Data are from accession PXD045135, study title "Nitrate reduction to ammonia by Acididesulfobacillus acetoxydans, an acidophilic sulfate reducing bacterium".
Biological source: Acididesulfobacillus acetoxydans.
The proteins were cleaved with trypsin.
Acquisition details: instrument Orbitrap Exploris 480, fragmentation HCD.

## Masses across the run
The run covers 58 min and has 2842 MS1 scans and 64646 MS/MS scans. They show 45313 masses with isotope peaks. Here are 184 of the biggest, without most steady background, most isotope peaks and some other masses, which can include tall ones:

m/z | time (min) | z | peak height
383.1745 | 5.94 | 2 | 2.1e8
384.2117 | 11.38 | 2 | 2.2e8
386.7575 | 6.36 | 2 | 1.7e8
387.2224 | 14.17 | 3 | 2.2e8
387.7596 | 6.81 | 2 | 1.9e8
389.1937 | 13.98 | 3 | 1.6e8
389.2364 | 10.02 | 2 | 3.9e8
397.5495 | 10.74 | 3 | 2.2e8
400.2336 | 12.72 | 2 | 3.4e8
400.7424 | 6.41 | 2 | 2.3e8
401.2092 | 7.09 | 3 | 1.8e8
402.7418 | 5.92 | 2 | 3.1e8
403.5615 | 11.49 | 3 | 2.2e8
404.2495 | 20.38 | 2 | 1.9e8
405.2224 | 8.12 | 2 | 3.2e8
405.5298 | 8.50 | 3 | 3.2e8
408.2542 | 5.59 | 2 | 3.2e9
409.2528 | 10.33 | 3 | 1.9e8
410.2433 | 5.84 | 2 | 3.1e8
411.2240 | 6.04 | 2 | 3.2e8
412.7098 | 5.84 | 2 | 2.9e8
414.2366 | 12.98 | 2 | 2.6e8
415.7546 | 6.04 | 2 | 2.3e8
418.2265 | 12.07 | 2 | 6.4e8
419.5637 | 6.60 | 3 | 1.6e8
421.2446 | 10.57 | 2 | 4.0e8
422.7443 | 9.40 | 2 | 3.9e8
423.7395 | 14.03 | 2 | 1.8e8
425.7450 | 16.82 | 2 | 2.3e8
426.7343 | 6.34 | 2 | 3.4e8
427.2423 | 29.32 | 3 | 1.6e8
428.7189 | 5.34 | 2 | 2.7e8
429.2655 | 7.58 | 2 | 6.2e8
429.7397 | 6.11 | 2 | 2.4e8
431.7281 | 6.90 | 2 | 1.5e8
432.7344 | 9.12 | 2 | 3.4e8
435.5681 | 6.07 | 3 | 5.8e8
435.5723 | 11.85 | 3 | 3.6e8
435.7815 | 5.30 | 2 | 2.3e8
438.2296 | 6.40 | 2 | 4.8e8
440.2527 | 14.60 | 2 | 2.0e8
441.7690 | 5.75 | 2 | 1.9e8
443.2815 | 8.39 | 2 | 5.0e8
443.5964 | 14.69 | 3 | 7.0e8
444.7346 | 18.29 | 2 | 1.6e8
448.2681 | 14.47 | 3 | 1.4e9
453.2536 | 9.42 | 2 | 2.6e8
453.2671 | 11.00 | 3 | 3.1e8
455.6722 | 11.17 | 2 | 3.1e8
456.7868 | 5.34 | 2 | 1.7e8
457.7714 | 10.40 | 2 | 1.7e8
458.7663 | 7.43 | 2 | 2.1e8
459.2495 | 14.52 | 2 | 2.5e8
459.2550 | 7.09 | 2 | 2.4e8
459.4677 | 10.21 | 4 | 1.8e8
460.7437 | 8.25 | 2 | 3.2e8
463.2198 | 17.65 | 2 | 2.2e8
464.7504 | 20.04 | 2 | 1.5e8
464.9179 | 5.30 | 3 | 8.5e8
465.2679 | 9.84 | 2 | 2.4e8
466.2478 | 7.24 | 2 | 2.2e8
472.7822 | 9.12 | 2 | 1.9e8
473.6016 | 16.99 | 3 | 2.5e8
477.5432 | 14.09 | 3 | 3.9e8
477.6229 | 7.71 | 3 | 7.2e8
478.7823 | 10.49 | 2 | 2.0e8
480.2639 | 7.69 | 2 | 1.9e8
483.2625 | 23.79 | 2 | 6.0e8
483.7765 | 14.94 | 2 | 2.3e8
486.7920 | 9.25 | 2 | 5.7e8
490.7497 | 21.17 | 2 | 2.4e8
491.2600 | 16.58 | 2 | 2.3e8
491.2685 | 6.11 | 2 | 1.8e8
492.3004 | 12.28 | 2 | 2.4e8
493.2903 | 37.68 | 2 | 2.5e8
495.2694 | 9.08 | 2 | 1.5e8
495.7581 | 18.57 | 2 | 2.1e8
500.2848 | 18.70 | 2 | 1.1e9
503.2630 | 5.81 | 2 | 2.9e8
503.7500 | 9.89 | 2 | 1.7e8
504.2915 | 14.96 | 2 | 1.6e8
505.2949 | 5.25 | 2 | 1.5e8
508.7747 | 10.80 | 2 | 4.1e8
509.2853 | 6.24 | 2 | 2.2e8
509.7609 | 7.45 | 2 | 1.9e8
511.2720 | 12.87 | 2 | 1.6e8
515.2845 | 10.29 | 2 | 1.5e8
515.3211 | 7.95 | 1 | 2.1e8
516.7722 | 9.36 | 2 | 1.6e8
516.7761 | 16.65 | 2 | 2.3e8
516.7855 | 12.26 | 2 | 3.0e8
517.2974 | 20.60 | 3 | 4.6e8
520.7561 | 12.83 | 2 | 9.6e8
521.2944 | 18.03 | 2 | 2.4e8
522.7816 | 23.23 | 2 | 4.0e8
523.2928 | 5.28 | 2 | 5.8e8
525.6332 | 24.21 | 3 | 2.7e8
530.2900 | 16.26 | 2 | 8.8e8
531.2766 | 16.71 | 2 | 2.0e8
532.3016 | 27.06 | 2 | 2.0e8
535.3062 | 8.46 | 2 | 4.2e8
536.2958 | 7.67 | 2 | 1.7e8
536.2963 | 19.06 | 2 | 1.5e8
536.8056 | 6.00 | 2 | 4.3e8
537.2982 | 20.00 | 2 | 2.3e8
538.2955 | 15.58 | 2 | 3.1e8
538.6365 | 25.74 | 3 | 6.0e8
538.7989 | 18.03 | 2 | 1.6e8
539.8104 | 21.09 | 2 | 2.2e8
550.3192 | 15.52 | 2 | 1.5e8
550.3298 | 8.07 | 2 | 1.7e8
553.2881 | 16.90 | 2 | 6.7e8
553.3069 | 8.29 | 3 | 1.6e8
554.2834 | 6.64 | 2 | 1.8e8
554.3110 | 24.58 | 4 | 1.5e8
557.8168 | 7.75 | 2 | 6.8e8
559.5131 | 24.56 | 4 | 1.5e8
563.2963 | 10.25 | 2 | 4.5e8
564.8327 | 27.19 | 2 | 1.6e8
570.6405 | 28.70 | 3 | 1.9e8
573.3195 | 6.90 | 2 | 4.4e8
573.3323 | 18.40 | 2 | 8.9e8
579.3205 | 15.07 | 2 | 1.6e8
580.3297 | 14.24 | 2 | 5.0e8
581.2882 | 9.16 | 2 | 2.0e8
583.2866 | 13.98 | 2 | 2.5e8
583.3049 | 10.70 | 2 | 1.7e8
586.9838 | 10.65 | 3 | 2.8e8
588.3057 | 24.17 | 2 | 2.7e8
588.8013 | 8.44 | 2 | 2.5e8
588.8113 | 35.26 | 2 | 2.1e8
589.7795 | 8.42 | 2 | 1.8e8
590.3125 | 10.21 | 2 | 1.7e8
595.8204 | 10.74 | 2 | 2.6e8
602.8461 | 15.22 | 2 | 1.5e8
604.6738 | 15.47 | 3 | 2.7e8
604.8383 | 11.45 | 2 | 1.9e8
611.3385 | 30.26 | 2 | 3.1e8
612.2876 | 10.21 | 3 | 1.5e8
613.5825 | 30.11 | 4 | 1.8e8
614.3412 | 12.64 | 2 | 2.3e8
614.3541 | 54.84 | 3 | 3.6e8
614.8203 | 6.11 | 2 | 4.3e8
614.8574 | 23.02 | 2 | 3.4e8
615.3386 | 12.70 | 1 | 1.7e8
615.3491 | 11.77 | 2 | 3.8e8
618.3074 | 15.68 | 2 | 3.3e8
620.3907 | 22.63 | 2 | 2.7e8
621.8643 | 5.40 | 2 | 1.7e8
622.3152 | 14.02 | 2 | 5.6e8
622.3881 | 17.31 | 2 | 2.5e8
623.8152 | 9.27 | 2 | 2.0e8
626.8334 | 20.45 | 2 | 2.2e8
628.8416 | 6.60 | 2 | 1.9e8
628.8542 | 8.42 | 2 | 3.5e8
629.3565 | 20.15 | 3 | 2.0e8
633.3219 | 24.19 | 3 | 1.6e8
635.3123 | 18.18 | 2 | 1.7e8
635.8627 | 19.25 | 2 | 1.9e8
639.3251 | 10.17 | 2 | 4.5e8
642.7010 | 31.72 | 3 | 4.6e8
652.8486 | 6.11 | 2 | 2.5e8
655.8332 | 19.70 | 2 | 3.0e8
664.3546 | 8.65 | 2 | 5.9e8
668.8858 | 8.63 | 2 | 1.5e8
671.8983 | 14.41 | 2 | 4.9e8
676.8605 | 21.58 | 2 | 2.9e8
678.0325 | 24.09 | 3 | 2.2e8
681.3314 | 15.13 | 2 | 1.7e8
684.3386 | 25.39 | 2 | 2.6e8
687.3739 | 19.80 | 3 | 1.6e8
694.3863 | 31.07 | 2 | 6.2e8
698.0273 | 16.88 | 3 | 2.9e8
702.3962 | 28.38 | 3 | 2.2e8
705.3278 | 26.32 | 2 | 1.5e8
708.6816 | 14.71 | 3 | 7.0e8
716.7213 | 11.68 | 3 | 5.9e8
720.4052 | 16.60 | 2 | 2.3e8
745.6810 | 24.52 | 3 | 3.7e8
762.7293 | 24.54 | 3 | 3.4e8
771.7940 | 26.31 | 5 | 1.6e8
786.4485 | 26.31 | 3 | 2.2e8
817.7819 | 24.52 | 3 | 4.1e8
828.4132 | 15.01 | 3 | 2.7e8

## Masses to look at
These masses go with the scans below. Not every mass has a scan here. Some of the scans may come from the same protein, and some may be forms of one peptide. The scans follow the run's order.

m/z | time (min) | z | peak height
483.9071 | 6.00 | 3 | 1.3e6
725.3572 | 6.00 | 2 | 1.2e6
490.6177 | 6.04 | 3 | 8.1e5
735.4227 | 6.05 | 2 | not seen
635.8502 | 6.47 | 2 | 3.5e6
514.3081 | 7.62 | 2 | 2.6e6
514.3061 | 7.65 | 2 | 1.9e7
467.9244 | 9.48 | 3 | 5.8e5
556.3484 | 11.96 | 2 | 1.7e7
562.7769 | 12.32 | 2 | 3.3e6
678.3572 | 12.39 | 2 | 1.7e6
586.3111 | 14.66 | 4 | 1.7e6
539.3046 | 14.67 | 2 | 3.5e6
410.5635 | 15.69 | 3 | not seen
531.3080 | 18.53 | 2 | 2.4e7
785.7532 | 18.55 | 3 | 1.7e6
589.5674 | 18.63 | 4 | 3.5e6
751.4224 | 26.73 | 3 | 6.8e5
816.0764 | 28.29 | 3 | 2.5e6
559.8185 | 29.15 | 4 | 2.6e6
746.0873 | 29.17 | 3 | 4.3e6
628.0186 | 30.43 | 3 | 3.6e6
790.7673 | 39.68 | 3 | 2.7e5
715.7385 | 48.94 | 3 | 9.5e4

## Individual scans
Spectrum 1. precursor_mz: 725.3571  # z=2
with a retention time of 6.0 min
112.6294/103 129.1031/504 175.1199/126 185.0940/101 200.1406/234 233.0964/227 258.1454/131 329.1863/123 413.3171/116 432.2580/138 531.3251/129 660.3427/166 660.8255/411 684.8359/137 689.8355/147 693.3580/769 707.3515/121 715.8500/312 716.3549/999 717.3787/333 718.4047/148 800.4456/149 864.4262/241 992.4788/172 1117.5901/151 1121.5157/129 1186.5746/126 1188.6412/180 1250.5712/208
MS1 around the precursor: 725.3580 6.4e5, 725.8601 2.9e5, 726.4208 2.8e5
Proposed sequence: AKEEQM[Oxidation]GEVASVR
Confidence: confident
From: Peptide chain release factor 1 (prfA, A0A8S0XAE8)
Fragment matches: 175.1199 (y1) | 200.1406 (b2) | 258.1454 (internal KE) | 329.1863 (b3) | 432.2580 (y4) | 531.3251 (y5) | 689.8355 (y12^2) | 693.3580 (precursor-CH4SO^2) | 716.3549 (precursor-H2O^2) | 717.3787 (y7) | 864.4262 (y8) | 992.4788 (y9) | 1121.5157 (y10) | 1186.5746 (y11-CH4SO) | 1250.5712 (y11)

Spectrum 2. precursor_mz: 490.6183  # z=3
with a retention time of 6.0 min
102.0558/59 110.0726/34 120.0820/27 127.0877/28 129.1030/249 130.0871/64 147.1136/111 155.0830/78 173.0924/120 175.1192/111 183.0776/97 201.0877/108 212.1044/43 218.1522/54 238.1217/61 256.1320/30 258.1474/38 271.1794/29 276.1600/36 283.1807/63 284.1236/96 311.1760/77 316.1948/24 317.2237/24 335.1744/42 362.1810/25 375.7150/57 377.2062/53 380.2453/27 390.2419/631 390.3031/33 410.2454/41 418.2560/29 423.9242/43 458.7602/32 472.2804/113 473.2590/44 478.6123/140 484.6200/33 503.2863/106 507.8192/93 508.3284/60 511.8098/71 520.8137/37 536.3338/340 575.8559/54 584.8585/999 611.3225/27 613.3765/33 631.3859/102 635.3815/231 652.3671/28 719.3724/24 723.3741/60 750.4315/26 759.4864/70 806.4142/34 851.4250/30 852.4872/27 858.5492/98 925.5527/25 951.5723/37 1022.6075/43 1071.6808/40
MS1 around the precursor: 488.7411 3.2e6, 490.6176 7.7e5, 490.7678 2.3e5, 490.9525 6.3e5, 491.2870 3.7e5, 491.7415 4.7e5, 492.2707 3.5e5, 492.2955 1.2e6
Proposed sequence: EATPGGVVKKGEVAK
Confidence: confident
From: Large ribosomal subunit protein uL14 (rplN, A0A8S0WWB0)
Fragment matches: 102.0558 (a1) | 127.0877 (internal PG-CO) | 129.1030 (y1-H2O) | 130.0871 (y1-NH3) | 147.1136 (y1) | 155.0830 (internal PG) | 173.0924 (a2) | 183.0776 (b2-H2O) | 201.0877 (b2) | 212.1044 (internal PGG) | 218.1522 (y2) | 238.1217 (internal TPG-H2O) | 256.1320 (internal TPG) | 284.1236 (b3-H2O) | 311.1760 (internal PGGV) | 316.1948 (y6^2) | 317.2237 (y3) | 380.2453 (y7^2) | 390.2419 (y12^3) | 410.2454 (internal PGGVV) | 423.9242 (y13^3) | 484.6200 (precursor-H2O^3) | 503.2863 (y5) | 507.8192 (y10^2) | 536.3338 (y11^2) | 575.8559 (y12-H2O^2) | 584.8585 (y12^2) | 613.3765 (y6-H2O) | 631.3859 (y6) | 635.3815 (y13^2) | 759.4864 (y7) | 858.5492 (y8) | 1071.6808 (y11)

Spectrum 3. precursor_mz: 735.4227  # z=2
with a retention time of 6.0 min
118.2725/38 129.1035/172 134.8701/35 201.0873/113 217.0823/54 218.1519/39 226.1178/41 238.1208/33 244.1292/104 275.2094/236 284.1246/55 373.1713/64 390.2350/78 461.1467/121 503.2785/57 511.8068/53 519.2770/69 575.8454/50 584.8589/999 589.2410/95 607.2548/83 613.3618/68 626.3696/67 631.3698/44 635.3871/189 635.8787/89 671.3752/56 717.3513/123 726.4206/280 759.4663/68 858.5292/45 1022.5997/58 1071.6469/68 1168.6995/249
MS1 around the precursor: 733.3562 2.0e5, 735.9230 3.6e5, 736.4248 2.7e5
Same neutral mass as scan 2, at another charge and at about the same time. Shared peaks include scan 2's b2, y2, y5, y8, y12^2 and y13^2.
Proposed sequence: EATPGGVVKKGEVAK
Confidence: confident
From: Large ribosomal subunit protein uL14 (rplN, A0A8S0WWB0)
Fragment matches: 201.0873 (b2) | 218.1519 (y2) | 284.1246 (b3-H2O) | 503.2785 (y5) | 575.8454 (y12-H2O^2) | 584.8589 (y12^2) | 613.3618 (y6-H2O) | 626.3696 (y13-H2O^2) | 631.3698 (y6) | 635.3871 (y13^2) | 726.4206 (precursor-H2O^2) | 759.4663 (y7) | 858.5292 (y8) | 1071.6469 (y11) | 1168.6995 (y12)

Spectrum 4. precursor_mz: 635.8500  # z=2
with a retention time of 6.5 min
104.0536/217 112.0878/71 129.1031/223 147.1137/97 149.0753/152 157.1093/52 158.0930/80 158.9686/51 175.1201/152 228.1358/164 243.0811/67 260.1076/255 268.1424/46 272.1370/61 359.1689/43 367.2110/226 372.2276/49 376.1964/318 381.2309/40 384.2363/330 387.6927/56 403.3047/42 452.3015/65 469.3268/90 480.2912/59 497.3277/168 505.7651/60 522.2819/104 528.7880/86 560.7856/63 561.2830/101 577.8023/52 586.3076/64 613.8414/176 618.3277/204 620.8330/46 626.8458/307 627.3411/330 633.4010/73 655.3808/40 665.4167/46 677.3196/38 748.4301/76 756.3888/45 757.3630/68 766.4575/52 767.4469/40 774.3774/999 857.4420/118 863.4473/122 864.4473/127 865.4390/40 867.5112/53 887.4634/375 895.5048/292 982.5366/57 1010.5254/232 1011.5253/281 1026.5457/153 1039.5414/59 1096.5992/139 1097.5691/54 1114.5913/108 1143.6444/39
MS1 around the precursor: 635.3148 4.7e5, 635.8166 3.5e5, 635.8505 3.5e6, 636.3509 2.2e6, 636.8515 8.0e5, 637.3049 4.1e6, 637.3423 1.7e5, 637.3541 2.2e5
Proposed sequence: VQRIPATESGGR
Confidence: confident
From: Peptide chain release factor 1 (prfA, A0A8S0XAE8)
Fragment matches: 112.0878 (immonium R-NH3) | 157.1093 (y1-H2O) | 158.0930 (y1-NH3) | 175.1201 (y1) | 228.1358 (b2) | 272.1370 (y3-NH3) | 359.1689 (y4-NH3) | 367.2110 (b3-NH3) | 376.1964 (y4) | 384.2363 (b3) | 387.6927 (y8^2) | 469.3268 (a4) | 480.2912 (b4-NH3) | 497.3277 (b4) | 522.2819 (y10^2) | 577.8023 (y11-NH3^2) | 586.3076 (y11^2) | 626.8458 (precursor-H2O^2) | 627.3411 (precursor-NH3^2) | 665.4167 (b6) | 677.3196 (y7) | 766.4575 (b7) | 774.3774 (y8) | 867.5112 (a8) | 887.4634 (y9) | 895.5048 (b8) | 982.5366 (b9) | 1026.5457 (y10-NH3)

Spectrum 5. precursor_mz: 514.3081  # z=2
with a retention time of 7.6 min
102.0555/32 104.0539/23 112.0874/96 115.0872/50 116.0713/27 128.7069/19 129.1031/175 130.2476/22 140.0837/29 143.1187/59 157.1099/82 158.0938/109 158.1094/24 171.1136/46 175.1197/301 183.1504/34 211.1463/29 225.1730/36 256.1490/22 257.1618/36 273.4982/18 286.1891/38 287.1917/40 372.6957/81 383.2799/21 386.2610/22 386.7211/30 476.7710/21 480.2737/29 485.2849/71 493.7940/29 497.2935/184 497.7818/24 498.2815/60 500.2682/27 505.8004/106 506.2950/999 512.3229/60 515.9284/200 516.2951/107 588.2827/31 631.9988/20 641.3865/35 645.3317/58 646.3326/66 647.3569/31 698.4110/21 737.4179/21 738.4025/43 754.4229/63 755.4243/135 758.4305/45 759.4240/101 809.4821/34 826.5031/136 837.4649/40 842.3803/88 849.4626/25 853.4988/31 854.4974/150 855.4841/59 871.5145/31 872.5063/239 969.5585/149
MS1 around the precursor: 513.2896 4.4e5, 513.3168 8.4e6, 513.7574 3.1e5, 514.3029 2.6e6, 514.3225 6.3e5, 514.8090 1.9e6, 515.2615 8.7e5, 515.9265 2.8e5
Proposed sequence: RLIEQGGVR
Confidence: confident
From: Tyrosine--tRNA ligase (tyrS, A0A8S0XV30)
Fragment matches: 102.0555 (immonium E) | 112.0874 (immonium R-NH3) | 157.1099 (y1-H2O) | 158.0938 (y1-NH3) | 175.1197 (y1) | 257.1618 (y2-NH3) | 383.2799 (b3) | 505.8004 (precursor-NH3^2) | 512.3229 (b4) | 516.2951 (y5) | 645.3317 (y6) | 754.4229 (b7) | 758.4305 (y7) | 853.4988 (b8) | 854.4974 (y8-NH3) | 871.5145 (y8)

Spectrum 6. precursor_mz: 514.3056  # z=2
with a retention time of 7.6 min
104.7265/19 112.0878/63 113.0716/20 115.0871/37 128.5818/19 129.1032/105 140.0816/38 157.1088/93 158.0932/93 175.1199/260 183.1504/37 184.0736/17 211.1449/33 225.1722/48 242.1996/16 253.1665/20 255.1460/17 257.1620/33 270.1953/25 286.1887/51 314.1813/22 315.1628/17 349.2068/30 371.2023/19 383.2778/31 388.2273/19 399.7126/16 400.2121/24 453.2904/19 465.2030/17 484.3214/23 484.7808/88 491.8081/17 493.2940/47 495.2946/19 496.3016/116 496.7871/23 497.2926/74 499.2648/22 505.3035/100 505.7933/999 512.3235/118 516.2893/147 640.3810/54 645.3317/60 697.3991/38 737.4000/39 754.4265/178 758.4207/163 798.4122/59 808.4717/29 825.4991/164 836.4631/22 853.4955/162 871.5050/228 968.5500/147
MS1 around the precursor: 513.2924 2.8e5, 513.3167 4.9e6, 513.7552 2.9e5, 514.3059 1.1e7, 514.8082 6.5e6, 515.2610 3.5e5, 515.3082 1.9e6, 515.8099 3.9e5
Same precursor as scan 5 and at about the same time. Shared peaks include that scan's b4, b7, b8, y1, y5, y6, y7 and y8.
Proposed sequence: RLIEQGGVR
Confidence: confident
From: Tyrosine--tRNA ligase (tyrS, A0A8S0XV30)
Fragment matches: 112.0878 (immonium R-NH3) | 157.1088 (y1-H2O) | 158.0932 (y1-NH3) | 175.1199 (y1) | 242.1996 (a2) | 253.1665 (b2-NH3) | 257.1620 (y2-NH3) | 270.1953 (b2) | 314.1813 (y3-NH3) | 349.2068 (b6^2) | 371.2023 (y4-NH3) | 383.2778 (b3) | 388.2273 (y4) | 495.2946 (b4-NH3) | 499.2648 (y5-NH3) | 505.3035 (precursor-H2O^2) | 505.7933 (precursor-NH3^2) | 512.3235 (b4) | 516.2893 (y5) | 640.3810 (b5) | 645.3317 (y6) | 697.3991 (b6) | 737.4000 (b7-NH3) | 754.4265 (b7) | 758.4207 (y7) | 825.4991 (a8) | 836.4631 (b8-NH3) | 853.4955 (b8) | 871.5050 (y8)

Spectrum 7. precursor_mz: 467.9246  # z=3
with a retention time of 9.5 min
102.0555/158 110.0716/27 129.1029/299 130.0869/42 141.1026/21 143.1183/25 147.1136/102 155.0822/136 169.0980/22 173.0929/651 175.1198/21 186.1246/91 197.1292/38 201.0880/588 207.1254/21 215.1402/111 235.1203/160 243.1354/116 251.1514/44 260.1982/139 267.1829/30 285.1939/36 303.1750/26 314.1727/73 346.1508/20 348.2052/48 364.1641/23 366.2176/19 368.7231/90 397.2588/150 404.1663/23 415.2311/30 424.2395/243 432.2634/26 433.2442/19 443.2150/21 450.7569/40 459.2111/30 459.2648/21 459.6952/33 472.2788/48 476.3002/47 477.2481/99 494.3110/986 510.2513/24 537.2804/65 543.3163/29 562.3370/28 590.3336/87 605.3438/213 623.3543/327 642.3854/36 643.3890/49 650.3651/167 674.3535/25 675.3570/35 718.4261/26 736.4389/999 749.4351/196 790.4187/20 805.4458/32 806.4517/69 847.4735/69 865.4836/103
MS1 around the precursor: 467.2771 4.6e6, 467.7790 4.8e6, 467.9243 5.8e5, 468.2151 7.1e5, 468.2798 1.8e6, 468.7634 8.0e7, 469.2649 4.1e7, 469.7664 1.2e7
Proposed sequence: GIIVHSEYAREK
Confidence: probable
From: Glycosyl transferase, family 1 (DEACI_0194, A0A8S0W1M8)
Fragment matches: 102.0555 (immonium E) | 110.0716 (immonium H) | 129.1029 (y1-H2O) | 130.0869 (y1-NH3) | 143.1183 (a2) | 147.1136 (y1) | 415.2311 (y3-NH3) | 432.2634 (y3) | 510.2513 (y8^2)
Looks chimeric with: AEIEPHLK, 2+, precursor 468.76. Ions: 201.0880 (b2) | 260.1982 (y2) | 314.1727 (b3) | 397.2588 (y3) | 443.2150 (b4) | 494.3110 (y4) | 623.3543 (y5) | 736.4389 (y6) | 865.4836 (y7)

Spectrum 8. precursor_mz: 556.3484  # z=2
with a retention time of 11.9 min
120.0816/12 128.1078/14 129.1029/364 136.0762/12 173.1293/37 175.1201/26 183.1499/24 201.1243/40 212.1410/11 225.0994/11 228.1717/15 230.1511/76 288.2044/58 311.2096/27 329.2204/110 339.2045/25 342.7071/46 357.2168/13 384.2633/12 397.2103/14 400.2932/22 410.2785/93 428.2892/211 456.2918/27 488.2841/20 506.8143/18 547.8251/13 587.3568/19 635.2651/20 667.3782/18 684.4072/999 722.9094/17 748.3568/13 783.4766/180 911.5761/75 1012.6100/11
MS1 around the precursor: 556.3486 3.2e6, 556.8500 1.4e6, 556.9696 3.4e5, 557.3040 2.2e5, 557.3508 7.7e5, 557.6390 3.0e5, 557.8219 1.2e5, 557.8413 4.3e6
Proposed sequence: VTKVPVAEIR
Confidence: confident
From: Tyrosine--tRNA ligase (tyrS, A0A8S0XV30)
Fragment matches: 173.1293 (a2) | 175.1201 (y1) | 201.1243 (b2) | 212.1410 (internal TK-H2O) | 228.1717 (internal KV) | 230.1511 (internal TK) | 288.2044 (y2) | 311.2096 (b3-H2O) | 329.2204 (b3) | 342.7071 (y6^2) | 397.2103 (internal PVAE) | 400.2932 (a4) | 410.2785 (b4-H2O) | 428.2892 (b4) | 456.2918 (y8^2) | 488.2841 (y4) | 506.8143 (y9^2) | 587.3568 (y5) | 667.3782 (y6-NH3) | 684.4072 (y6) | 783.4766 (y7) | 911.5761 (y8)

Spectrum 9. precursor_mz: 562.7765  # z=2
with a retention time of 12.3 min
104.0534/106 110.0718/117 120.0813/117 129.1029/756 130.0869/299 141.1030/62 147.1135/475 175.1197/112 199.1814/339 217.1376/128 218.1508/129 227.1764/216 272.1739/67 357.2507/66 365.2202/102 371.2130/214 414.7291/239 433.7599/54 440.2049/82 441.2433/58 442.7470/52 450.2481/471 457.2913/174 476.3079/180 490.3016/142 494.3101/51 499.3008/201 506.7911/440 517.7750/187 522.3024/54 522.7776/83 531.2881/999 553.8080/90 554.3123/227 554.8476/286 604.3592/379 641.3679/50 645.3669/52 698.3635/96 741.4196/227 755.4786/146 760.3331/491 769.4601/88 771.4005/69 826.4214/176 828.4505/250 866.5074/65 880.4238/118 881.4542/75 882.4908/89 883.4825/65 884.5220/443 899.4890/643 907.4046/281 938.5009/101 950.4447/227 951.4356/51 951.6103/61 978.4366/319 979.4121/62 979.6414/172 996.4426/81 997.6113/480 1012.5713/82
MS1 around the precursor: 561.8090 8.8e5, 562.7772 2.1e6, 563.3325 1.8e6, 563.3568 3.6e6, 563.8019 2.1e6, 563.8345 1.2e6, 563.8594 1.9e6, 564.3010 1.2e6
Proposed sequence: MLERDDFAK
Confidence: confident
From: Tyrosine--tRNA ligase (tyrS, A0A8S0XV30)
Fragment matches: 104.0534 (immonium M) | 120.0813 (immonium F) | 129.1029 (y1-H2O) | 130.0869 (y1-NH3) | 147.1135 (y1) | 217.1376 (a2) | 218.1508 (y2) | 365.2202 (y3) | 760.3331 (b6) | 880.4238 (y7) | 907.4046 (b7) | 950.4447 (a8) | 978.4366 (b8)
Looks chimeric with: KLELREPIK, 2+, precursor 563.36. Ions: 357.2507 (y3) | 755.4786 (y6) | 769.4601 (b6) | 884.5220 (y7) | 997.6113 (y8)

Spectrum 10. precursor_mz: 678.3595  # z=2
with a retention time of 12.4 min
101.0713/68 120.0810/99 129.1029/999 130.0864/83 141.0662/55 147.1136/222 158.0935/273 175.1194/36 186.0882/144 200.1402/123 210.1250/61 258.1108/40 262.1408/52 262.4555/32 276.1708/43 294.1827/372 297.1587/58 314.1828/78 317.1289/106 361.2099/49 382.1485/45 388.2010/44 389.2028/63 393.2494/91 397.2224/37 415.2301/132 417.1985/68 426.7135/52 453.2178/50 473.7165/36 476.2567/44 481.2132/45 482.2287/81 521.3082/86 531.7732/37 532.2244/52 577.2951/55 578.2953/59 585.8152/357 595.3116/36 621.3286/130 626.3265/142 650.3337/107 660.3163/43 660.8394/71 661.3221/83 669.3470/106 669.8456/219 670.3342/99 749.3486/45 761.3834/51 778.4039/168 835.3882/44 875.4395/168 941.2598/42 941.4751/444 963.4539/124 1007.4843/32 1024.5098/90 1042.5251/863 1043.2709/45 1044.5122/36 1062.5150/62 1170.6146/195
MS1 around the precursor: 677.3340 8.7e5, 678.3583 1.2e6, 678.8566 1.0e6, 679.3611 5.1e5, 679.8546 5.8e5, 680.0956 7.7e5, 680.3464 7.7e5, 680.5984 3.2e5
Proposed sequence: NAKTYQEQVFK
Confidence: confident
From: Tyrosine--tRNA ligase (tyrS, A0A8S0XV30)
Fragment matches: 101.0713 (immonium Q) | 120.0810 (immonium F) | 129.1029 (y1-H2O) | 130.0864 (y1-NH3) | 147.1136 (y1) | 158.0935 (a2) | 186.0882 (b2) | 200.1402 (internal AK) | 258.1108 (internal QE) | 276.1708 (y2-H2O) | 294.1827 (y2) | 297.1587 (b3-NH3) | 314.1828 (b3) | 393.2494 (y3) | 397.2224 (b4-H2O) | 415.2301 (b4) | 473.7165 (b8-NH3^2) | 482.2287 (b8^2) | 521.3082 (y4) | 531.7732 (b9^2) | 577.2951 (y9-NH3^2) | 578.2953 (b5) | 585.8152 (y9^2) | 621.3286 (y10^2) | 669.3470 (precursor-H2O^2) | 669.8456 (precursor-NH3^2) | 761.3834 (y6-NH3) | 778.4039 (y6) | 835.3882 (b7) | 941.4751 (y7) | 963.4539 (b8) | 1024.5098 (y8-H2O) | 1042.5251 (y8) | 1044.5122 (b9-H2O) | 1062.5150 (b9) | 1170.6146 (y9)

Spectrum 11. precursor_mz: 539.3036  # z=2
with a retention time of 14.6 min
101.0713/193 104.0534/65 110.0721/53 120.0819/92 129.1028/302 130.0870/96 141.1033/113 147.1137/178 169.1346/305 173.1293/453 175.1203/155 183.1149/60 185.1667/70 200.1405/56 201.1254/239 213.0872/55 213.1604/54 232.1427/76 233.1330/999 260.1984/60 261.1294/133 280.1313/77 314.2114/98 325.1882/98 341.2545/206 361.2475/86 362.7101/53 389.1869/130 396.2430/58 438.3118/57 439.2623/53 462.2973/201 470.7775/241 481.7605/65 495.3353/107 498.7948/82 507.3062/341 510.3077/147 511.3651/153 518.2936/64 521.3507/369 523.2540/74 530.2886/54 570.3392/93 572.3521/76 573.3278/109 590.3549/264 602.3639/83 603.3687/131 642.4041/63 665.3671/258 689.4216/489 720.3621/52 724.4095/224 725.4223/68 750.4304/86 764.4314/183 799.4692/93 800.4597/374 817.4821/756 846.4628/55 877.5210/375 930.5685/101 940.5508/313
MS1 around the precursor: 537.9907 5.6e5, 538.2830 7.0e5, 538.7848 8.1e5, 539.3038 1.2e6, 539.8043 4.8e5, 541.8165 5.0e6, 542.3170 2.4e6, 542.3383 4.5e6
Proposed sequence: M[Oxidation]IQVQTTLK
Confidence: confident
From: Large ribosomal subunit protein uL14 (rplN, A0A8S0WWB0)
Fragment matches: 101.0713 (immonium Q) | 104.0534 (immonium M) | 129.1028 (y1-H2O) | 130.0870 (y1-NH3) | 147.1137 (y1) | 233.1330 (a2) | 260.1984 (y2) | 261.1294 (b2) | 325.1882 (b3-CH4SO) | 361.2475 (y3) | 389.1869 (b3) | 462.2973 (y4) | 507.3062 (precursor-CH4SO^2) | 573.3278 (y5-NH3) | 590.3549 (y5) | 689.4216 (y6) | 799.4692 (y7-H2O) | 800.4597 (y7-NH3) | 817.4821 (y7) | 930.5685 (y8)
Looks chimeric with: TVLVFAKGDK, 2+, precursor 539.32. Ions: 201.1254 (b2) | 314.2114 (b3) | 518.2936 (y5) | 665.3671 (y6) | 764.4314 (y7) | 877.5210 (y8)

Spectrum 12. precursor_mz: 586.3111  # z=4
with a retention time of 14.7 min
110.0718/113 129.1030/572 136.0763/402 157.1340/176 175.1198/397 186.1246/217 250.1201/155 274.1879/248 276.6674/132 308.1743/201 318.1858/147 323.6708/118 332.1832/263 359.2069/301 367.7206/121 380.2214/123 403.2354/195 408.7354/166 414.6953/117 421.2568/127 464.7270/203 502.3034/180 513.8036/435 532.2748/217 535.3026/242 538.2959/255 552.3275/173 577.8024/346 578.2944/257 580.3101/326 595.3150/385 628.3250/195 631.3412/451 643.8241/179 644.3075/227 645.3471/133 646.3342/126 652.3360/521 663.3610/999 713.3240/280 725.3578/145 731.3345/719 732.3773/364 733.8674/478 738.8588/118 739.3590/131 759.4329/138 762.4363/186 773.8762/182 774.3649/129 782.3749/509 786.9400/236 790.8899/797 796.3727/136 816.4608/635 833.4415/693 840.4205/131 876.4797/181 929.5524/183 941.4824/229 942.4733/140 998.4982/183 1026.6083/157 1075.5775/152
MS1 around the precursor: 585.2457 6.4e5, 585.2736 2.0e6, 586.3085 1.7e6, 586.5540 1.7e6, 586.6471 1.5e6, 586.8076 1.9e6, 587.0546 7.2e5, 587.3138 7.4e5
Proposed sequence: VAHINQVNYNNGGKTSLEEVR
Confidence: probable
From: Glycosyl transferase, family 1 (DEACI_0194, A0A8S0W1M8)
Fragment matches: 110.0718 (immonium H) | 136.0763 (immonium Y) | 175.1198 (y1) | 186.1246 (internal GK) | 274.1879 (y2) | 308.1743 (b3) | 323.6708 (b6-NH3^2) | 332.1832 (b6^2) | 403.2354 (y3) | 421.2568 (b4) | 532.2748 (y4) | 535.3026 (b5) | 538.2959 (y10^2) | 595.3150 (y11^2) | 628.3250 (y5-NH3) | 643.8241 (y12-NH3^2) | 646.3342 (b6-NH3) | 652.3360 (y12^2) | 663.3610 (b6) | 725.3578 (y13-NH3^2) | 733.8674 (y13^2) | 762.4363 (b7) | 782.3749 (y14-NH3^2) | 790.8899 (y14^2) | 833.4415 (y7) | 840.4205 (y15^2) | 876.4797 (b8) | 1075.5775 (y10)

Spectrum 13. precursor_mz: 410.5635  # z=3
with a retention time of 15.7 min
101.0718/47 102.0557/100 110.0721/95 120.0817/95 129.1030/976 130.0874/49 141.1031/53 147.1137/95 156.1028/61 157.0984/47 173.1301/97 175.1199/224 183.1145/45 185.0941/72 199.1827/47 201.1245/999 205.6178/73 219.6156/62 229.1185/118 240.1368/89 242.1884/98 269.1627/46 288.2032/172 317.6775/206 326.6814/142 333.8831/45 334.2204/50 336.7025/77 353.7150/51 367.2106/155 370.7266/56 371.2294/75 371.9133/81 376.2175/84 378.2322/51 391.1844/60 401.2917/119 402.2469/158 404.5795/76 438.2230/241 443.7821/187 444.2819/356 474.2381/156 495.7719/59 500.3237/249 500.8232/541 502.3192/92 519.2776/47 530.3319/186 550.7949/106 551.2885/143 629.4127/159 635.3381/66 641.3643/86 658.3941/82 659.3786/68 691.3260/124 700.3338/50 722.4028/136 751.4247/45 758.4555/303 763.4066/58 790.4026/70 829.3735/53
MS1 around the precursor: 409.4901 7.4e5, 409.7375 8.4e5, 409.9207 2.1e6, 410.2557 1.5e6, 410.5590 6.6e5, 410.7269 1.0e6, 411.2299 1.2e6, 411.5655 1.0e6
Proposed sequence: KPM[Oxidation]TPEELLR
Confidence: probable
From: Tyrosine--tRNA ligase (tyrS, A0A8S0XV30)
Fragment matches: 102.0557 (immonium E) | 175.1199 (y1) | 288.2032 (y2) | 401.2917 (y3) | 474.2381 (b4) | 519.2776 (b9-H2O^2) | 530.3319 (y4) | 551.2885 (y9^2) | 641.3643 (y5-H2O) | 659.3786 (y5) | 700.3338 (b6) | 829.3735 (b7)
Looks chimeric with: RGSHITVVVGDKKED, 4+, precursor 410.73. Ions: 391.1844 (y3) | 438.2230 (b4) | 691.3260 (y6) | 751.4247 (b7) | 790.4026 (y7)

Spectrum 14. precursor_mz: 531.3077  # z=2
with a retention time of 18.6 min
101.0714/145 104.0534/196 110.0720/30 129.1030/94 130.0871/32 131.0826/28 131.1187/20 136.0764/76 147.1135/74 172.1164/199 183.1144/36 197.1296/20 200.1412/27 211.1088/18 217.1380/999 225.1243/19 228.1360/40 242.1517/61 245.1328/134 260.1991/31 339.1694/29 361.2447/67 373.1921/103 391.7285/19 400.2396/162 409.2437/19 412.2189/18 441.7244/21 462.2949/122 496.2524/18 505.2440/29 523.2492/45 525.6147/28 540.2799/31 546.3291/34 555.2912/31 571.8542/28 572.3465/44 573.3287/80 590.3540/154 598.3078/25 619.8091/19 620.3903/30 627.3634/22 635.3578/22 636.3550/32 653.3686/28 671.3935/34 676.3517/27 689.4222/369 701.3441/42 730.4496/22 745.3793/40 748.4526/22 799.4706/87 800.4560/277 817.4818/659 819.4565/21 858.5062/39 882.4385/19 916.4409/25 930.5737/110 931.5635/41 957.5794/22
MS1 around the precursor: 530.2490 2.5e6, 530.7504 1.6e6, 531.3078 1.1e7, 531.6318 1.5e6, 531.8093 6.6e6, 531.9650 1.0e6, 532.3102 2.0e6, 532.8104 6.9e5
Against scan 11, this peptide measures about 15.99 Da lighter. Shared peaks include that scan's y1, y2, y3, y4, y5, y6, y7 and y8. Shifted by that mass: that scan's b2 to 245.1328, b3 to 373.1921.
Proposed sequence: MIQVQTTLK
Confidence: confident
From: Large ribosomal subunit protein uL14 (rplN, A0A8S0WWB0)
Fragment matches: 101.0714 (immonium Q) | 104.0534 (immonium M) | 129.1030 (y1-H2O) | 130.0871 (y1-NH3) | 147.1135 (y1) | 200.1412 (internal QV-CO) | 217.1380 (a2) | 228.1360 (internal QV) | 242.1517 (internal IQ) | 245.1328 (b2) | 260.1991 (y2) | 361.2447 (y3) | 373.1921 (b3) | 400.2396 (y7-H2O^2) | 409.2437 (y7^2) | 462.2949 (y4) | 572.3465 (y5-H2O) | 573.3287 (y5-NH3) | 590.3540 (y5) | 689.4222 (y6) | 799.4706 (y7-H2O) | 800.4560 (y7-NH3) | 817.4818 (y7) | 930.5737 (y8)
Looks chimeric with: GTYEGKVQALTAAGVK, 3+, precursor 531.63. Ions: 546.3291 (y6) | 730.4496 (y8) | 858.5062 (y9) | 957.5794 (y10)

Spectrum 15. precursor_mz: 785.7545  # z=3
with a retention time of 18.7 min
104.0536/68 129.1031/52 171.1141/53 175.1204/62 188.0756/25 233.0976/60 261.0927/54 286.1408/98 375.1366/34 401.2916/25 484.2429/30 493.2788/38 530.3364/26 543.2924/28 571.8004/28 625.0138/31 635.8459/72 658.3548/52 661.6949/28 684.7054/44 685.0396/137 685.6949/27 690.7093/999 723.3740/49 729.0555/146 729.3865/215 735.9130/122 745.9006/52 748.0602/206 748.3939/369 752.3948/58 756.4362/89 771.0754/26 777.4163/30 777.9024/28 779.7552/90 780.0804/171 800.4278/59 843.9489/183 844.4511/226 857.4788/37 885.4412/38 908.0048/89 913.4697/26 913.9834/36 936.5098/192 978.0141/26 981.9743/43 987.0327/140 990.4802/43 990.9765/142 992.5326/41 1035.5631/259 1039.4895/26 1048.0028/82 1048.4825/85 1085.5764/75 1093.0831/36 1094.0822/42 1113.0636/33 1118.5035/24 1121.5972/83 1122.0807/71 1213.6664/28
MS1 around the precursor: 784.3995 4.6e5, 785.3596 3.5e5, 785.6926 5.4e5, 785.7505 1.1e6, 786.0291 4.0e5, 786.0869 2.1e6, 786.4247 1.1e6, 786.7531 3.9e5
Relative to scan 13, this peptide measures about 1125.57 Da heavier. Shared peaks include that scan's y1, y3 and y4.
Proposed sequence: IGDPTGKSETRKPMTPEELLR
Confidence: confident
From: Tyrosine--tRNA ligase (tyrS, A0A8S0XV30)
Fragment matches: 104.0536 (immonium M) | 171.1141 (b2) | 175.1204 (y1) | 286.1408 (b3) | 401.2916 (y3) | 484.2429 (b5) | 530.3364 (y4) | 543.2924 (y9^2) | 571.8004 (b11^2) | 635.8459 (b12^2) | 690.7093 (y18^3) | 729.0555 (y19^3) | 729.3865 (y19^3 isotope) | 735.9130 (y12^2) | 748.0602 (y20^3) | 748.3939 (y20^3 isotope) | 756.4362 (y6) | 779.7552 (precursor-H2O^3) | 780.0804 (precursor-NH3^3) | 800.4278 (y13^2) | 843.9489 (y14^2) | 844.4511 (y14^2 isotope) | 857.4788 (y7) | 885.4412 (b9) | 908.0048 (y15^2) | 913.4697 (b17^2) | 936.5098 (y16^2) | 978.0141 (y17-H2O^2) | 987.0327 (y17^2) | 1035.5631 (y18^2) | 1085.5764 (y9) | 1093.0831 (y19^2) | 1113.0636 (y20-NH3^2) | 1121.5972 (y20^2) | 1213.6664 (y10)

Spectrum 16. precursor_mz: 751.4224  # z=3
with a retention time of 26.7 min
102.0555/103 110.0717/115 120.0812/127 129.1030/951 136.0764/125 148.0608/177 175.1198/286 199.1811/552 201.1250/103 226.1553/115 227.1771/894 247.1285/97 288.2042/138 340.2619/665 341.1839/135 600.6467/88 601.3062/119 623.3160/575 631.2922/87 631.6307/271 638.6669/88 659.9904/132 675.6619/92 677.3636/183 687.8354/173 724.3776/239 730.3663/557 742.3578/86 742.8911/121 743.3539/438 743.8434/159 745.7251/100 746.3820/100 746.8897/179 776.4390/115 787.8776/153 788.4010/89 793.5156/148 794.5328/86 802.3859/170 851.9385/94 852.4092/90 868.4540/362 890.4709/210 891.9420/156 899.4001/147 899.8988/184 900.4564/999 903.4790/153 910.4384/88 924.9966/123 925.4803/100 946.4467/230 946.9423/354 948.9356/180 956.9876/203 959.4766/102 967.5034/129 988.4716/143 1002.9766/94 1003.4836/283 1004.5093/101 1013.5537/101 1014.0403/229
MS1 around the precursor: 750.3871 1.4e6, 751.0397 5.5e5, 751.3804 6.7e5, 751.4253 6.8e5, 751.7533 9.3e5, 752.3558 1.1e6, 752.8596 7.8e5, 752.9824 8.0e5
Proposed sequence: ILLLPKDPNDDKNVIM[Oxidation]EIR
Confidence: confident
From: Peptide chain release factor 1 (prfA, A0A8S0XAE8)
Fragment matches: 102.0555 (immonium E) | 175.1198 (y1) | 199.1811 (a2) | 227.1771 (b2) | 288.2042 (y2) | 340.2619 (b3) | 341.1839 (internal PKD) | 677.3636 (y5) | 730.3663 (y12^2) | 776.4390 (y6) | 787.8776 (y13^2) | 793.5156 (b7) | 851.9385 (y14^2) | 868.4540 (y15-CH4SO^2) | 890.4709 (y7) | 891.9420 (y15-NH3^2) | 900.4564 (y15^2) | 924.9966 (y16-CH4SO^2) | 956.9876 (y16^2) | 1013.5537 (y17^2)

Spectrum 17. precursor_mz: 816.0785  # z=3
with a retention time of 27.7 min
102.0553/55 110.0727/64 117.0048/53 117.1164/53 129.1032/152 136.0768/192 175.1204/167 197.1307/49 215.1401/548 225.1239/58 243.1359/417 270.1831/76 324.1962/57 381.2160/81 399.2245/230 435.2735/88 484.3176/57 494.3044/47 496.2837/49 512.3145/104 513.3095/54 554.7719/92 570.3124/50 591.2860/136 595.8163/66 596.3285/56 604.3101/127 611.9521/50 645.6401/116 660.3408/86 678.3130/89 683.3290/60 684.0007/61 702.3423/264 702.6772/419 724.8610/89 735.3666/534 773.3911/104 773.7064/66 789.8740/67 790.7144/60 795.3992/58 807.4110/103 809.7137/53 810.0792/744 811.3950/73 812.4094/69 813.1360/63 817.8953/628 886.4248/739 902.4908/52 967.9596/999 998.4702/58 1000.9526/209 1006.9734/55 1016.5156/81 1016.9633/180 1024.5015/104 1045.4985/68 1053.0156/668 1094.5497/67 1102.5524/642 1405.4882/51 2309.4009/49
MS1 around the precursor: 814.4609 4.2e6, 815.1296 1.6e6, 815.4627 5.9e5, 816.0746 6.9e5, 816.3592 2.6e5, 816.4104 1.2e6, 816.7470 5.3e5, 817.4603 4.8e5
Proposed sequence: EIVGIYHGEEEAERAQAEFIR
Confidence: confident
From: Tyrosine--tRNA ligase (tyrS, A0A8S0XV30)
Fragment matches: 102.0553 (a1) | 110.0727 (immonium H) | 136.0768 (immonium Y) | 175.1204 (y1) | 215.1401 (a2) | 225.1239 (b2-H2O) | 243.1359 (b2) | 270.1831 (internal IVG) | 324.1962 (b3-H2O) | 381.2160 (b4-H2O) | 399.2245 (b4) | 435.2735 (y3) | 484.3176 (a5) | 494.3044 (b5-H2O) | 512.3145 (b5) | 595.8163 (y10^2) | 660.3408 (y11^2) | 702.3423 (y18^3) | 702.6772 (y18^3 isotope) | 724.8610 (y12^2) | 735.3666 (y19^3) | 810.0792 (precursor-H2O^3) | 817.8953 (y14^2) | 886.4248 (y15^2) | 967.9596 (y16^2) | 1024.5015 (y17^2) | 1053.0156 (y18^2) | 1102.5524 (y19^2)

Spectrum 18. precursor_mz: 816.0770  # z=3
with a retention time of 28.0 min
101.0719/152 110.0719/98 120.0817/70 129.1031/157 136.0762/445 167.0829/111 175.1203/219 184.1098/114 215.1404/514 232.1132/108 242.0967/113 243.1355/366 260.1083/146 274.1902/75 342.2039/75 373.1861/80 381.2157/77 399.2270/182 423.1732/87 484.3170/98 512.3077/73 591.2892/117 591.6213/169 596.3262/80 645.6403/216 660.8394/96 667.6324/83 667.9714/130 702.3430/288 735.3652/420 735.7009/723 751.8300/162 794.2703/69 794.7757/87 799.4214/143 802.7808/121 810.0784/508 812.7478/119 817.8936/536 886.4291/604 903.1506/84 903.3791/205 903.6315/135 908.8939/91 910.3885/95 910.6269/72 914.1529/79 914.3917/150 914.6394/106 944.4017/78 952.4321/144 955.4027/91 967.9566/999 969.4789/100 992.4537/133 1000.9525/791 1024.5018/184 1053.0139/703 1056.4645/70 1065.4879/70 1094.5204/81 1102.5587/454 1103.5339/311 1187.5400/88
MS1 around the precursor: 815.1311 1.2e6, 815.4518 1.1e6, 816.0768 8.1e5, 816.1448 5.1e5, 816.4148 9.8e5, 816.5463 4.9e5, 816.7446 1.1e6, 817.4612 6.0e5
Same precursor as scan 17 and at about the same time. The peaks in common include that scan's y14^2, y15^2, y16^2, y17^2, y18^2, y18^3, y19^2 and y19^3.
Proposed sequence: EIVGIYHGEEEAERAQAEFIR
Confidence: probable
From: Tyrosine--tRNA ligase (tyrS, A0A8S0XV30)
Fragment matches: 101.0719 (immonium Q) | 110.0719 (immonium H) | 120.0817 (immonium F) | 136.0762 (immonium Y) | 175.1203 (y1) | 215.1404 (a2) | 243.1355 (b2) | 342.2039 (b3) | 381.2157 (b4-H2O) | 399.2270 (b4) | 484.3170 (a5) | 512.3077 (b5) | 702.3430 (y18^3) | 735.3652 (y19^3) | 735.7009 (y19^3 isotope) | 810.0784 (precursor-H2O^3) | 817.8936 (y14^2) | 886.4291 (y15^2) | 967.9566 (y16^2) | 1024.5018 (y17^2) | 1053.0139 (y18^2) | 1102.5587 (y19^2)

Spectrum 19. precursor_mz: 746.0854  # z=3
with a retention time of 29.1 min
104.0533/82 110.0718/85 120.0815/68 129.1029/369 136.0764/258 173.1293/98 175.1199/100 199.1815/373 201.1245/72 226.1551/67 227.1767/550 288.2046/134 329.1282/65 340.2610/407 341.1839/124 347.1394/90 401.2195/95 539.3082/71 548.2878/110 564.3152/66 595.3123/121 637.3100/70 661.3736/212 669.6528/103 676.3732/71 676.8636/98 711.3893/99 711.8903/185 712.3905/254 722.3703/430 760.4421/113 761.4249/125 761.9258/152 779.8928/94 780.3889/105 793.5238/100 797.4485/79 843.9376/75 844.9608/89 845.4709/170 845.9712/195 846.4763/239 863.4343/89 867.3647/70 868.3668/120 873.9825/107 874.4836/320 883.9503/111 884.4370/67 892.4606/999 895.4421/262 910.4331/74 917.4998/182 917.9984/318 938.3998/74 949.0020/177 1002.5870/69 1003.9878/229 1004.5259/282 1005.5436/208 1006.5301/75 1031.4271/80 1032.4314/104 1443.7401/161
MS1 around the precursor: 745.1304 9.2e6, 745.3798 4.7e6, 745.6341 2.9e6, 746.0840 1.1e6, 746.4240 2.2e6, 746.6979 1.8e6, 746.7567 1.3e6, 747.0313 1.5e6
Against scan 16, this peptide measures about 16.01 Da lighter. The peaks in common include scan 16's b2, b3, b7, y1 and y2. Moved by the same mass, divided by the ion's charge: scan 16's y6 to 760.4421, y12^2 to 722.3703, y14^2 to 843.9376, y15^2 to 892.4606, y16^2 to 949.0020.
Proposed sequence: ILLLPKDPNDDKNVIMEIR
Confidence: confident
From: Peptide chain release factor 1 (prfA, A0A8S0XAE8)
Fragment matches: 104.0533 (immonium M) | 175.1199 (y1) | 199.1815 (a2) | 226.1551 (internal PK) | 227.1767 (b2) | 288.2046 (y2) | 340.2610 (b3) | 341.1839 (internal PKD) | 548.2878 (y4) | 661.3736 (y5) | 722.3703 (y12^2) | 760.4421 (y6) | 793.5238 (b7) | 843.9376 (y14^2) | 874.4836 (y7) | 883.9503 (y15-NH3^2) | 892.4606 (y15^2) | 949.0020 (y16^2) | 1002.5870 (y8) | 1005.5436 (y17^2) | 1443.7401 (y12)

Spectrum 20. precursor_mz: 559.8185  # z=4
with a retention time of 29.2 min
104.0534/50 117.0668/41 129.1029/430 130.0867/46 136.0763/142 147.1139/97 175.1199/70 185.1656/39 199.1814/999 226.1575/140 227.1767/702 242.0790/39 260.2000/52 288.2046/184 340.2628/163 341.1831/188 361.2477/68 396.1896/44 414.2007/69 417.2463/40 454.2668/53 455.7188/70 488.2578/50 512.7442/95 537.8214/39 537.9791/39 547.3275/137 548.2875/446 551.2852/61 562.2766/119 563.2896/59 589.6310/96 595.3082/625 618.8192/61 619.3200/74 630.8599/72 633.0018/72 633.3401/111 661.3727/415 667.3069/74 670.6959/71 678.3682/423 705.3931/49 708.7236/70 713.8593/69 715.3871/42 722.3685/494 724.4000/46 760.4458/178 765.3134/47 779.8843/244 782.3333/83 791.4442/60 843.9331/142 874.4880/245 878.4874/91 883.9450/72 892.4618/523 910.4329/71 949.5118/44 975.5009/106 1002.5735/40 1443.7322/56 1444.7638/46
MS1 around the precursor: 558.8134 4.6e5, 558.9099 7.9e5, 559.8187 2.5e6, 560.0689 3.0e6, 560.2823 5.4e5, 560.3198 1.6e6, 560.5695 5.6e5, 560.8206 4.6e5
The same neutral mass as scan 19, at another charge and at about the same time. Shared peaks include scan 19's y5, y6, y7, y8, y12, y12^2, y14^2 and y15^2.
Proposed sequence: ILLLPKDPNDDKNVIMEIR
Confidence: confident
From: Peptide chain release factor 1 (prfA, A0A8S0XAE8)
Fragment matches: 104.0534 (immonium M) | 175.1199 (y1) | 199.1814 (a2) | 226.1575 (internal PK) | 227.1767 (b2) | 288.2046 (y2) | 340.2628 (b3) | 341.1831 (internal PKD) | 417.2463 (y3) | 454.2668 (internal LPKD) | 548.2875 (y4) | 595.3082 (y15^3) | 633.0018 (y16^3) | 633.3401 (y16^3 isotope) | 661.3727 (y5) | 667.3069 (internal PKDPND) | 670.6959 (y17^3) | 713.8593 (y12-NH3^2) | 722.3685 (y12^2) | 760.4458 (y6) | 779.8843 (y13^2) | 843.9331 (y14^2) | 874.4880 (y7) | 883.9450 (y15-NH3^2) | 892.4618 (y15^2) | 1002.5735 (y8) | 1443.7322 (y12)

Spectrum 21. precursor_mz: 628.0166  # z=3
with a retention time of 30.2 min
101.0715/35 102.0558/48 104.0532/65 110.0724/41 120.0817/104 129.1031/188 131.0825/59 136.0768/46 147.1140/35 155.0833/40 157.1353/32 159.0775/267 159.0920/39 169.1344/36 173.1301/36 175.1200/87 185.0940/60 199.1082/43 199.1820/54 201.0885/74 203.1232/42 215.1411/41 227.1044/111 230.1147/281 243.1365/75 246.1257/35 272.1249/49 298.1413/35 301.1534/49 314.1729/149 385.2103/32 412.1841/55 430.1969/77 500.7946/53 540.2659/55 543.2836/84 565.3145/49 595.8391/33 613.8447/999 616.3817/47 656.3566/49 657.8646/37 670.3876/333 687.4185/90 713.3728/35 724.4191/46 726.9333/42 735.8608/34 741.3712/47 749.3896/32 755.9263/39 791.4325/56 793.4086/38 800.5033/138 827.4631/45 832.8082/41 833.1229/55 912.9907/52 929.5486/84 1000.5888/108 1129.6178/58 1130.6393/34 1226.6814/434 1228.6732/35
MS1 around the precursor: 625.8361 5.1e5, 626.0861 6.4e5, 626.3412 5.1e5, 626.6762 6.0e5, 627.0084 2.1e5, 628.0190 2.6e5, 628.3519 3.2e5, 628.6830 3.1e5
Proposed sequence: TGAAEIIPEAELAAKLER
Confidence: confident
From: Tyrosine--tRNA ligase (tyrS, A0A8S0XV30)
Fragment matches: 102.0558 (immonium E) | 131.0825 (a2) | 159.0775 (b2) | 175.1200 (y1) | 199.1082 (internal PE-CO) | 201.0885 (internal AE) | 215.1411 (internal EI-CO) | 227.1044 (internal PE) | 230.1147 (b3) | 243.1365 (internal EI) | 272.1249 (internal AAE) | 298.1413 (internal PEA) | 301.1534 (b4) | 314.1729 (internal AEI) | 385.2103 (internal AAEI) | 412.1841 (b5-H2O) | 430.1969 (b5) | 500.7946 (y9^2) | 540.2659 (internal PEAEL) | 543.2836 (b6) | 565.3145 (y10^2) | 613.8447 (y11^2) | 616.3817 (y5) | 670.3876 (y12^2) | 687.4185 (y6) | 726.9333 (y13^2) | 800.5033 (y7) | 929.5486 (y8) | 1000.5888 (y9) | 1129.6178 (y10) | 1226.6814 (y11)

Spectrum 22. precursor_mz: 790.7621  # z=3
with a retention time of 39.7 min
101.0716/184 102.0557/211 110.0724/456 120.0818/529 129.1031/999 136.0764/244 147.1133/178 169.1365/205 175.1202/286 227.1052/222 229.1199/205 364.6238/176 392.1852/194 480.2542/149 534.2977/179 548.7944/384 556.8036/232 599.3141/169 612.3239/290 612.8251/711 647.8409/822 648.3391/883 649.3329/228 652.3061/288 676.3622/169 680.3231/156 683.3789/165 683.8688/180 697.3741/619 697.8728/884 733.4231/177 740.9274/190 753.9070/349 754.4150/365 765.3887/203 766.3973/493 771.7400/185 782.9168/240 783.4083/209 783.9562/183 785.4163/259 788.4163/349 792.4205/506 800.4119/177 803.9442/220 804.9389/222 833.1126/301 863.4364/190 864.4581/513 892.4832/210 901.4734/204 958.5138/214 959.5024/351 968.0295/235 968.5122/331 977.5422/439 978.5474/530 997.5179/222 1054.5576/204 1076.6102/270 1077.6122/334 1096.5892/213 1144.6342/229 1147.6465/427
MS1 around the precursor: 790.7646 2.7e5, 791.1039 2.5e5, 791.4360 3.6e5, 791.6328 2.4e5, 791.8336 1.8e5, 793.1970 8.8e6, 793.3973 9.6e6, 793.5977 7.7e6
Proposed sequence: LRQFQDLGHQAVIVIGDFTGR
Confidence: confident
From: Tyrosine--tRNA ligase (tyrS, A0A8S0XV30)
Fragment matches: 101.0716 (immonium Q) | 110.0724 (immonium H) | 120.0818 (immonium F) | 175.1202 (y1) | 480.2542 (y4) | 612.3239 (b10^2) | 647.8409 (b11^2) | 648.3391 (b11^2 isotope) | 652.3061 (y6) | 697.3741 (b12^2) | 697.8728 (y13-H2O^2) | 753.9070 (b13^2) | 754.4150 (b13^2 isotope) | 765.3887 (y7) | 788.4163 (b6) | 864.4581 (y8) | 901.4734 (b7) | 958.5138 (b8) | 977.5422 (y9) | 978.5474 (y9 isotope) | 1076.6102 (y10) | 1077.6122 (y10 isotope) | 1147.6465 (y11)

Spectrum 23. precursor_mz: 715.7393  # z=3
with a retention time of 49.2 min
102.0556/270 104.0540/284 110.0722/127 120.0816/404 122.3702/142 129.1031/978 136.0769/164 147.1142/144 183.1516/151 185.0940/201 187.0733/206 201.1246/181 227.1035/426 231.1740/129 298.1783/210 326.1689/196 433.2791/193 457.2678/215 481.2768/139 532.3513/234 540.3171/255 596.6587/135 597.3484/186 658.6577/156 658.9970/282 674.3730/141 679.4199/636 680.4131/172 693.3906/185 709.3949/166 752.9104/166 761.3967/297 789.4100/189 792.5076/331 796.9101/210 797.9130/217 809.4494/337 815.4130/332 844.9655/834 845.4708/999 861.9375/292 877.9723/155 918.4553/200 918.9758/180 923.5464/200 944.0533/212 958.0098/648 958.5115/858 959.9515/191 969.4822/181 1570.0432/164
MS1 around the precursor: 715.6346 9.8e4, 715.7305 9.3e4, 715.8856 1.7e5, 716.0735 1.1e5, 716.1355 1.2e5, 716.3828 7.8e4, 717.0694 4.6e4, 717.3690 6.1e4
Proposed sequence: ELRDRDFMKIISLAPEVI
Confidence: probable
From: Large ribosomal subunit protein uL14 (rplN, A0A8S0WWB0)
Fragment matches: 102.0556 (a1) | 104.0540 (immonium M) | 120.0816 (immonium F) | 231.1740 (y2) | 457.2678 (y4) | 709.3949 (b11^2) | 752.9104 (b12^2) | 809.4494 (b13^2) | 844.9655 (b14^2) | 845.4708 (b14^2 isotope) | 958.0098 (b16^2) | 958.5115 (b16^2 isotope)
Looks chimeric with: KVDEAYNFVRDLAAEGGTMLFVGTKK, 4+, precursor 715.64. Ions: 147.1142 (y1) | 433.2791 (y4) | 532.3513 (y5) | 679.4199 (y6) | 792.5076 (y7) | 923.5464 (y8)

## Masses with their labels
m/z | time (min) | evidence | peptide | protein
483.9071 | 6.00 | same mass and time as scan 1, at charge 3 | AKEEQM[Oxidation]GEVASVR | prfA
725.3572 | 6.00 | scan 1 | AKEEQM[Oxidation]GEVASVR | prfA
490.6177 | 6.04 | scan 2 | EATPGGVVKKGEVAK | rplN
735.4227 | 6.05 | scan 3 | EATPGGVVKKGEVAK | rplN
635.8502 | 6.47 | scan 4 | VQRIPATESGGR | prfA
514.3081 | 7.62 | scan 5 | RLIEQGGVR | tyrS
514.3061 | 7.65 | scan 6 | RLIEQGGVR | tyrS
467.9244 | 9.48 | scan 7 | GIIVHSEYAREK | Glycosyl transferase, family 1 (A0A8S0W1M8)
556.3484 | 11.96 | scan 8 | VTKVPVAEIR | tyrS
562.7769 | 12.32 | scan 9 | MLERDDFAK | tyrS
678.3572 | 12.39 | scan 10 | NAKTYQEQVFK | tyrS
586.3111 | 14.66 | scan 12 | VAHINQVNYNNGGKTSLEEVR | Glycosyl transferase, family 1 (A0A8S0W1M8)
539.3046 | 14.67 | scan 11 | M[Oxidation]IQVQTTLK | rplN
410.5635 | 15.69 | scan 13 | KPM[Oxidation]TPEELLR | tyrS
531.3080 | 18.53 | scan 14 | MIQVQTTLK | rplN
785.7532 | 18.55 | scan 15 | IGDPTGKSETRKPMTPEELLR | tyrS
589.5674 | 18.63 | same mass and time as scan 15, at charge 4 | IGDPTGKSETRKPMTPEELLR | tyrS
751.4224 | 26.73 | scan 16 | ILLLPKDPNDDKNVIM[Oxidation]EIR | prfA
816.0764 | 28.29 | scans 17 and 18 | EIVGIYHGEEEAERAQAEFIR | tyrS
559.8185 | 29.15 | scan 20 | ILLLPKDPNDDKNVIMEIR | prfA
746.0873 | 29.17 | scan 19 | ILLLPKDPNDDKNVIMEIR | prfA
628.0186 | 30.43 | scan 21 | TGAAEIIPEAELAAKLER | tyrS
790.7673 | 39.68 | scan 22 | LRQFQDLGHQAVIVIGDFTGR | tyrS
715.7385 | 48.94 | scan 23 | ELRDRDFMKIISLAPEVI | rplN

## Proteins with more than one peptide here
- Scans 1, 4, 16, 19 and 20: 3 peptides of Peptide chain release factor 1 (prfA, A0A8S0XAE8). These scans cover residues 97-115, 183-194 and 280-292 of its 356 residues.
- Scans 2, 3, 11, 14 and 23: 3 peptides of Large ribosomal subunit protein uL14 (rplN, A0A8S0WWB0). These scans cover residues 1-9, 45-59 and 105-122 of its 122 residues.
- Scans 5, 6, 8, 9, 10, 13, 15, 17, 18, 21 and 22: 9 peptides of Tyrosine--tRNA ligase (tyrS, A0A8S0XV30). These scans cover residues 70-87, 119-171, 207-215, 324-333, 356-376 and 422-430 of its 463 residues.
- Scans 7 and 12: 2 peptides of Glycosyl transferase, family 1 (DEACI_0194, A0A8S0W1M8). These scans cover residues 168-179 and 190-210 of its 436 residues.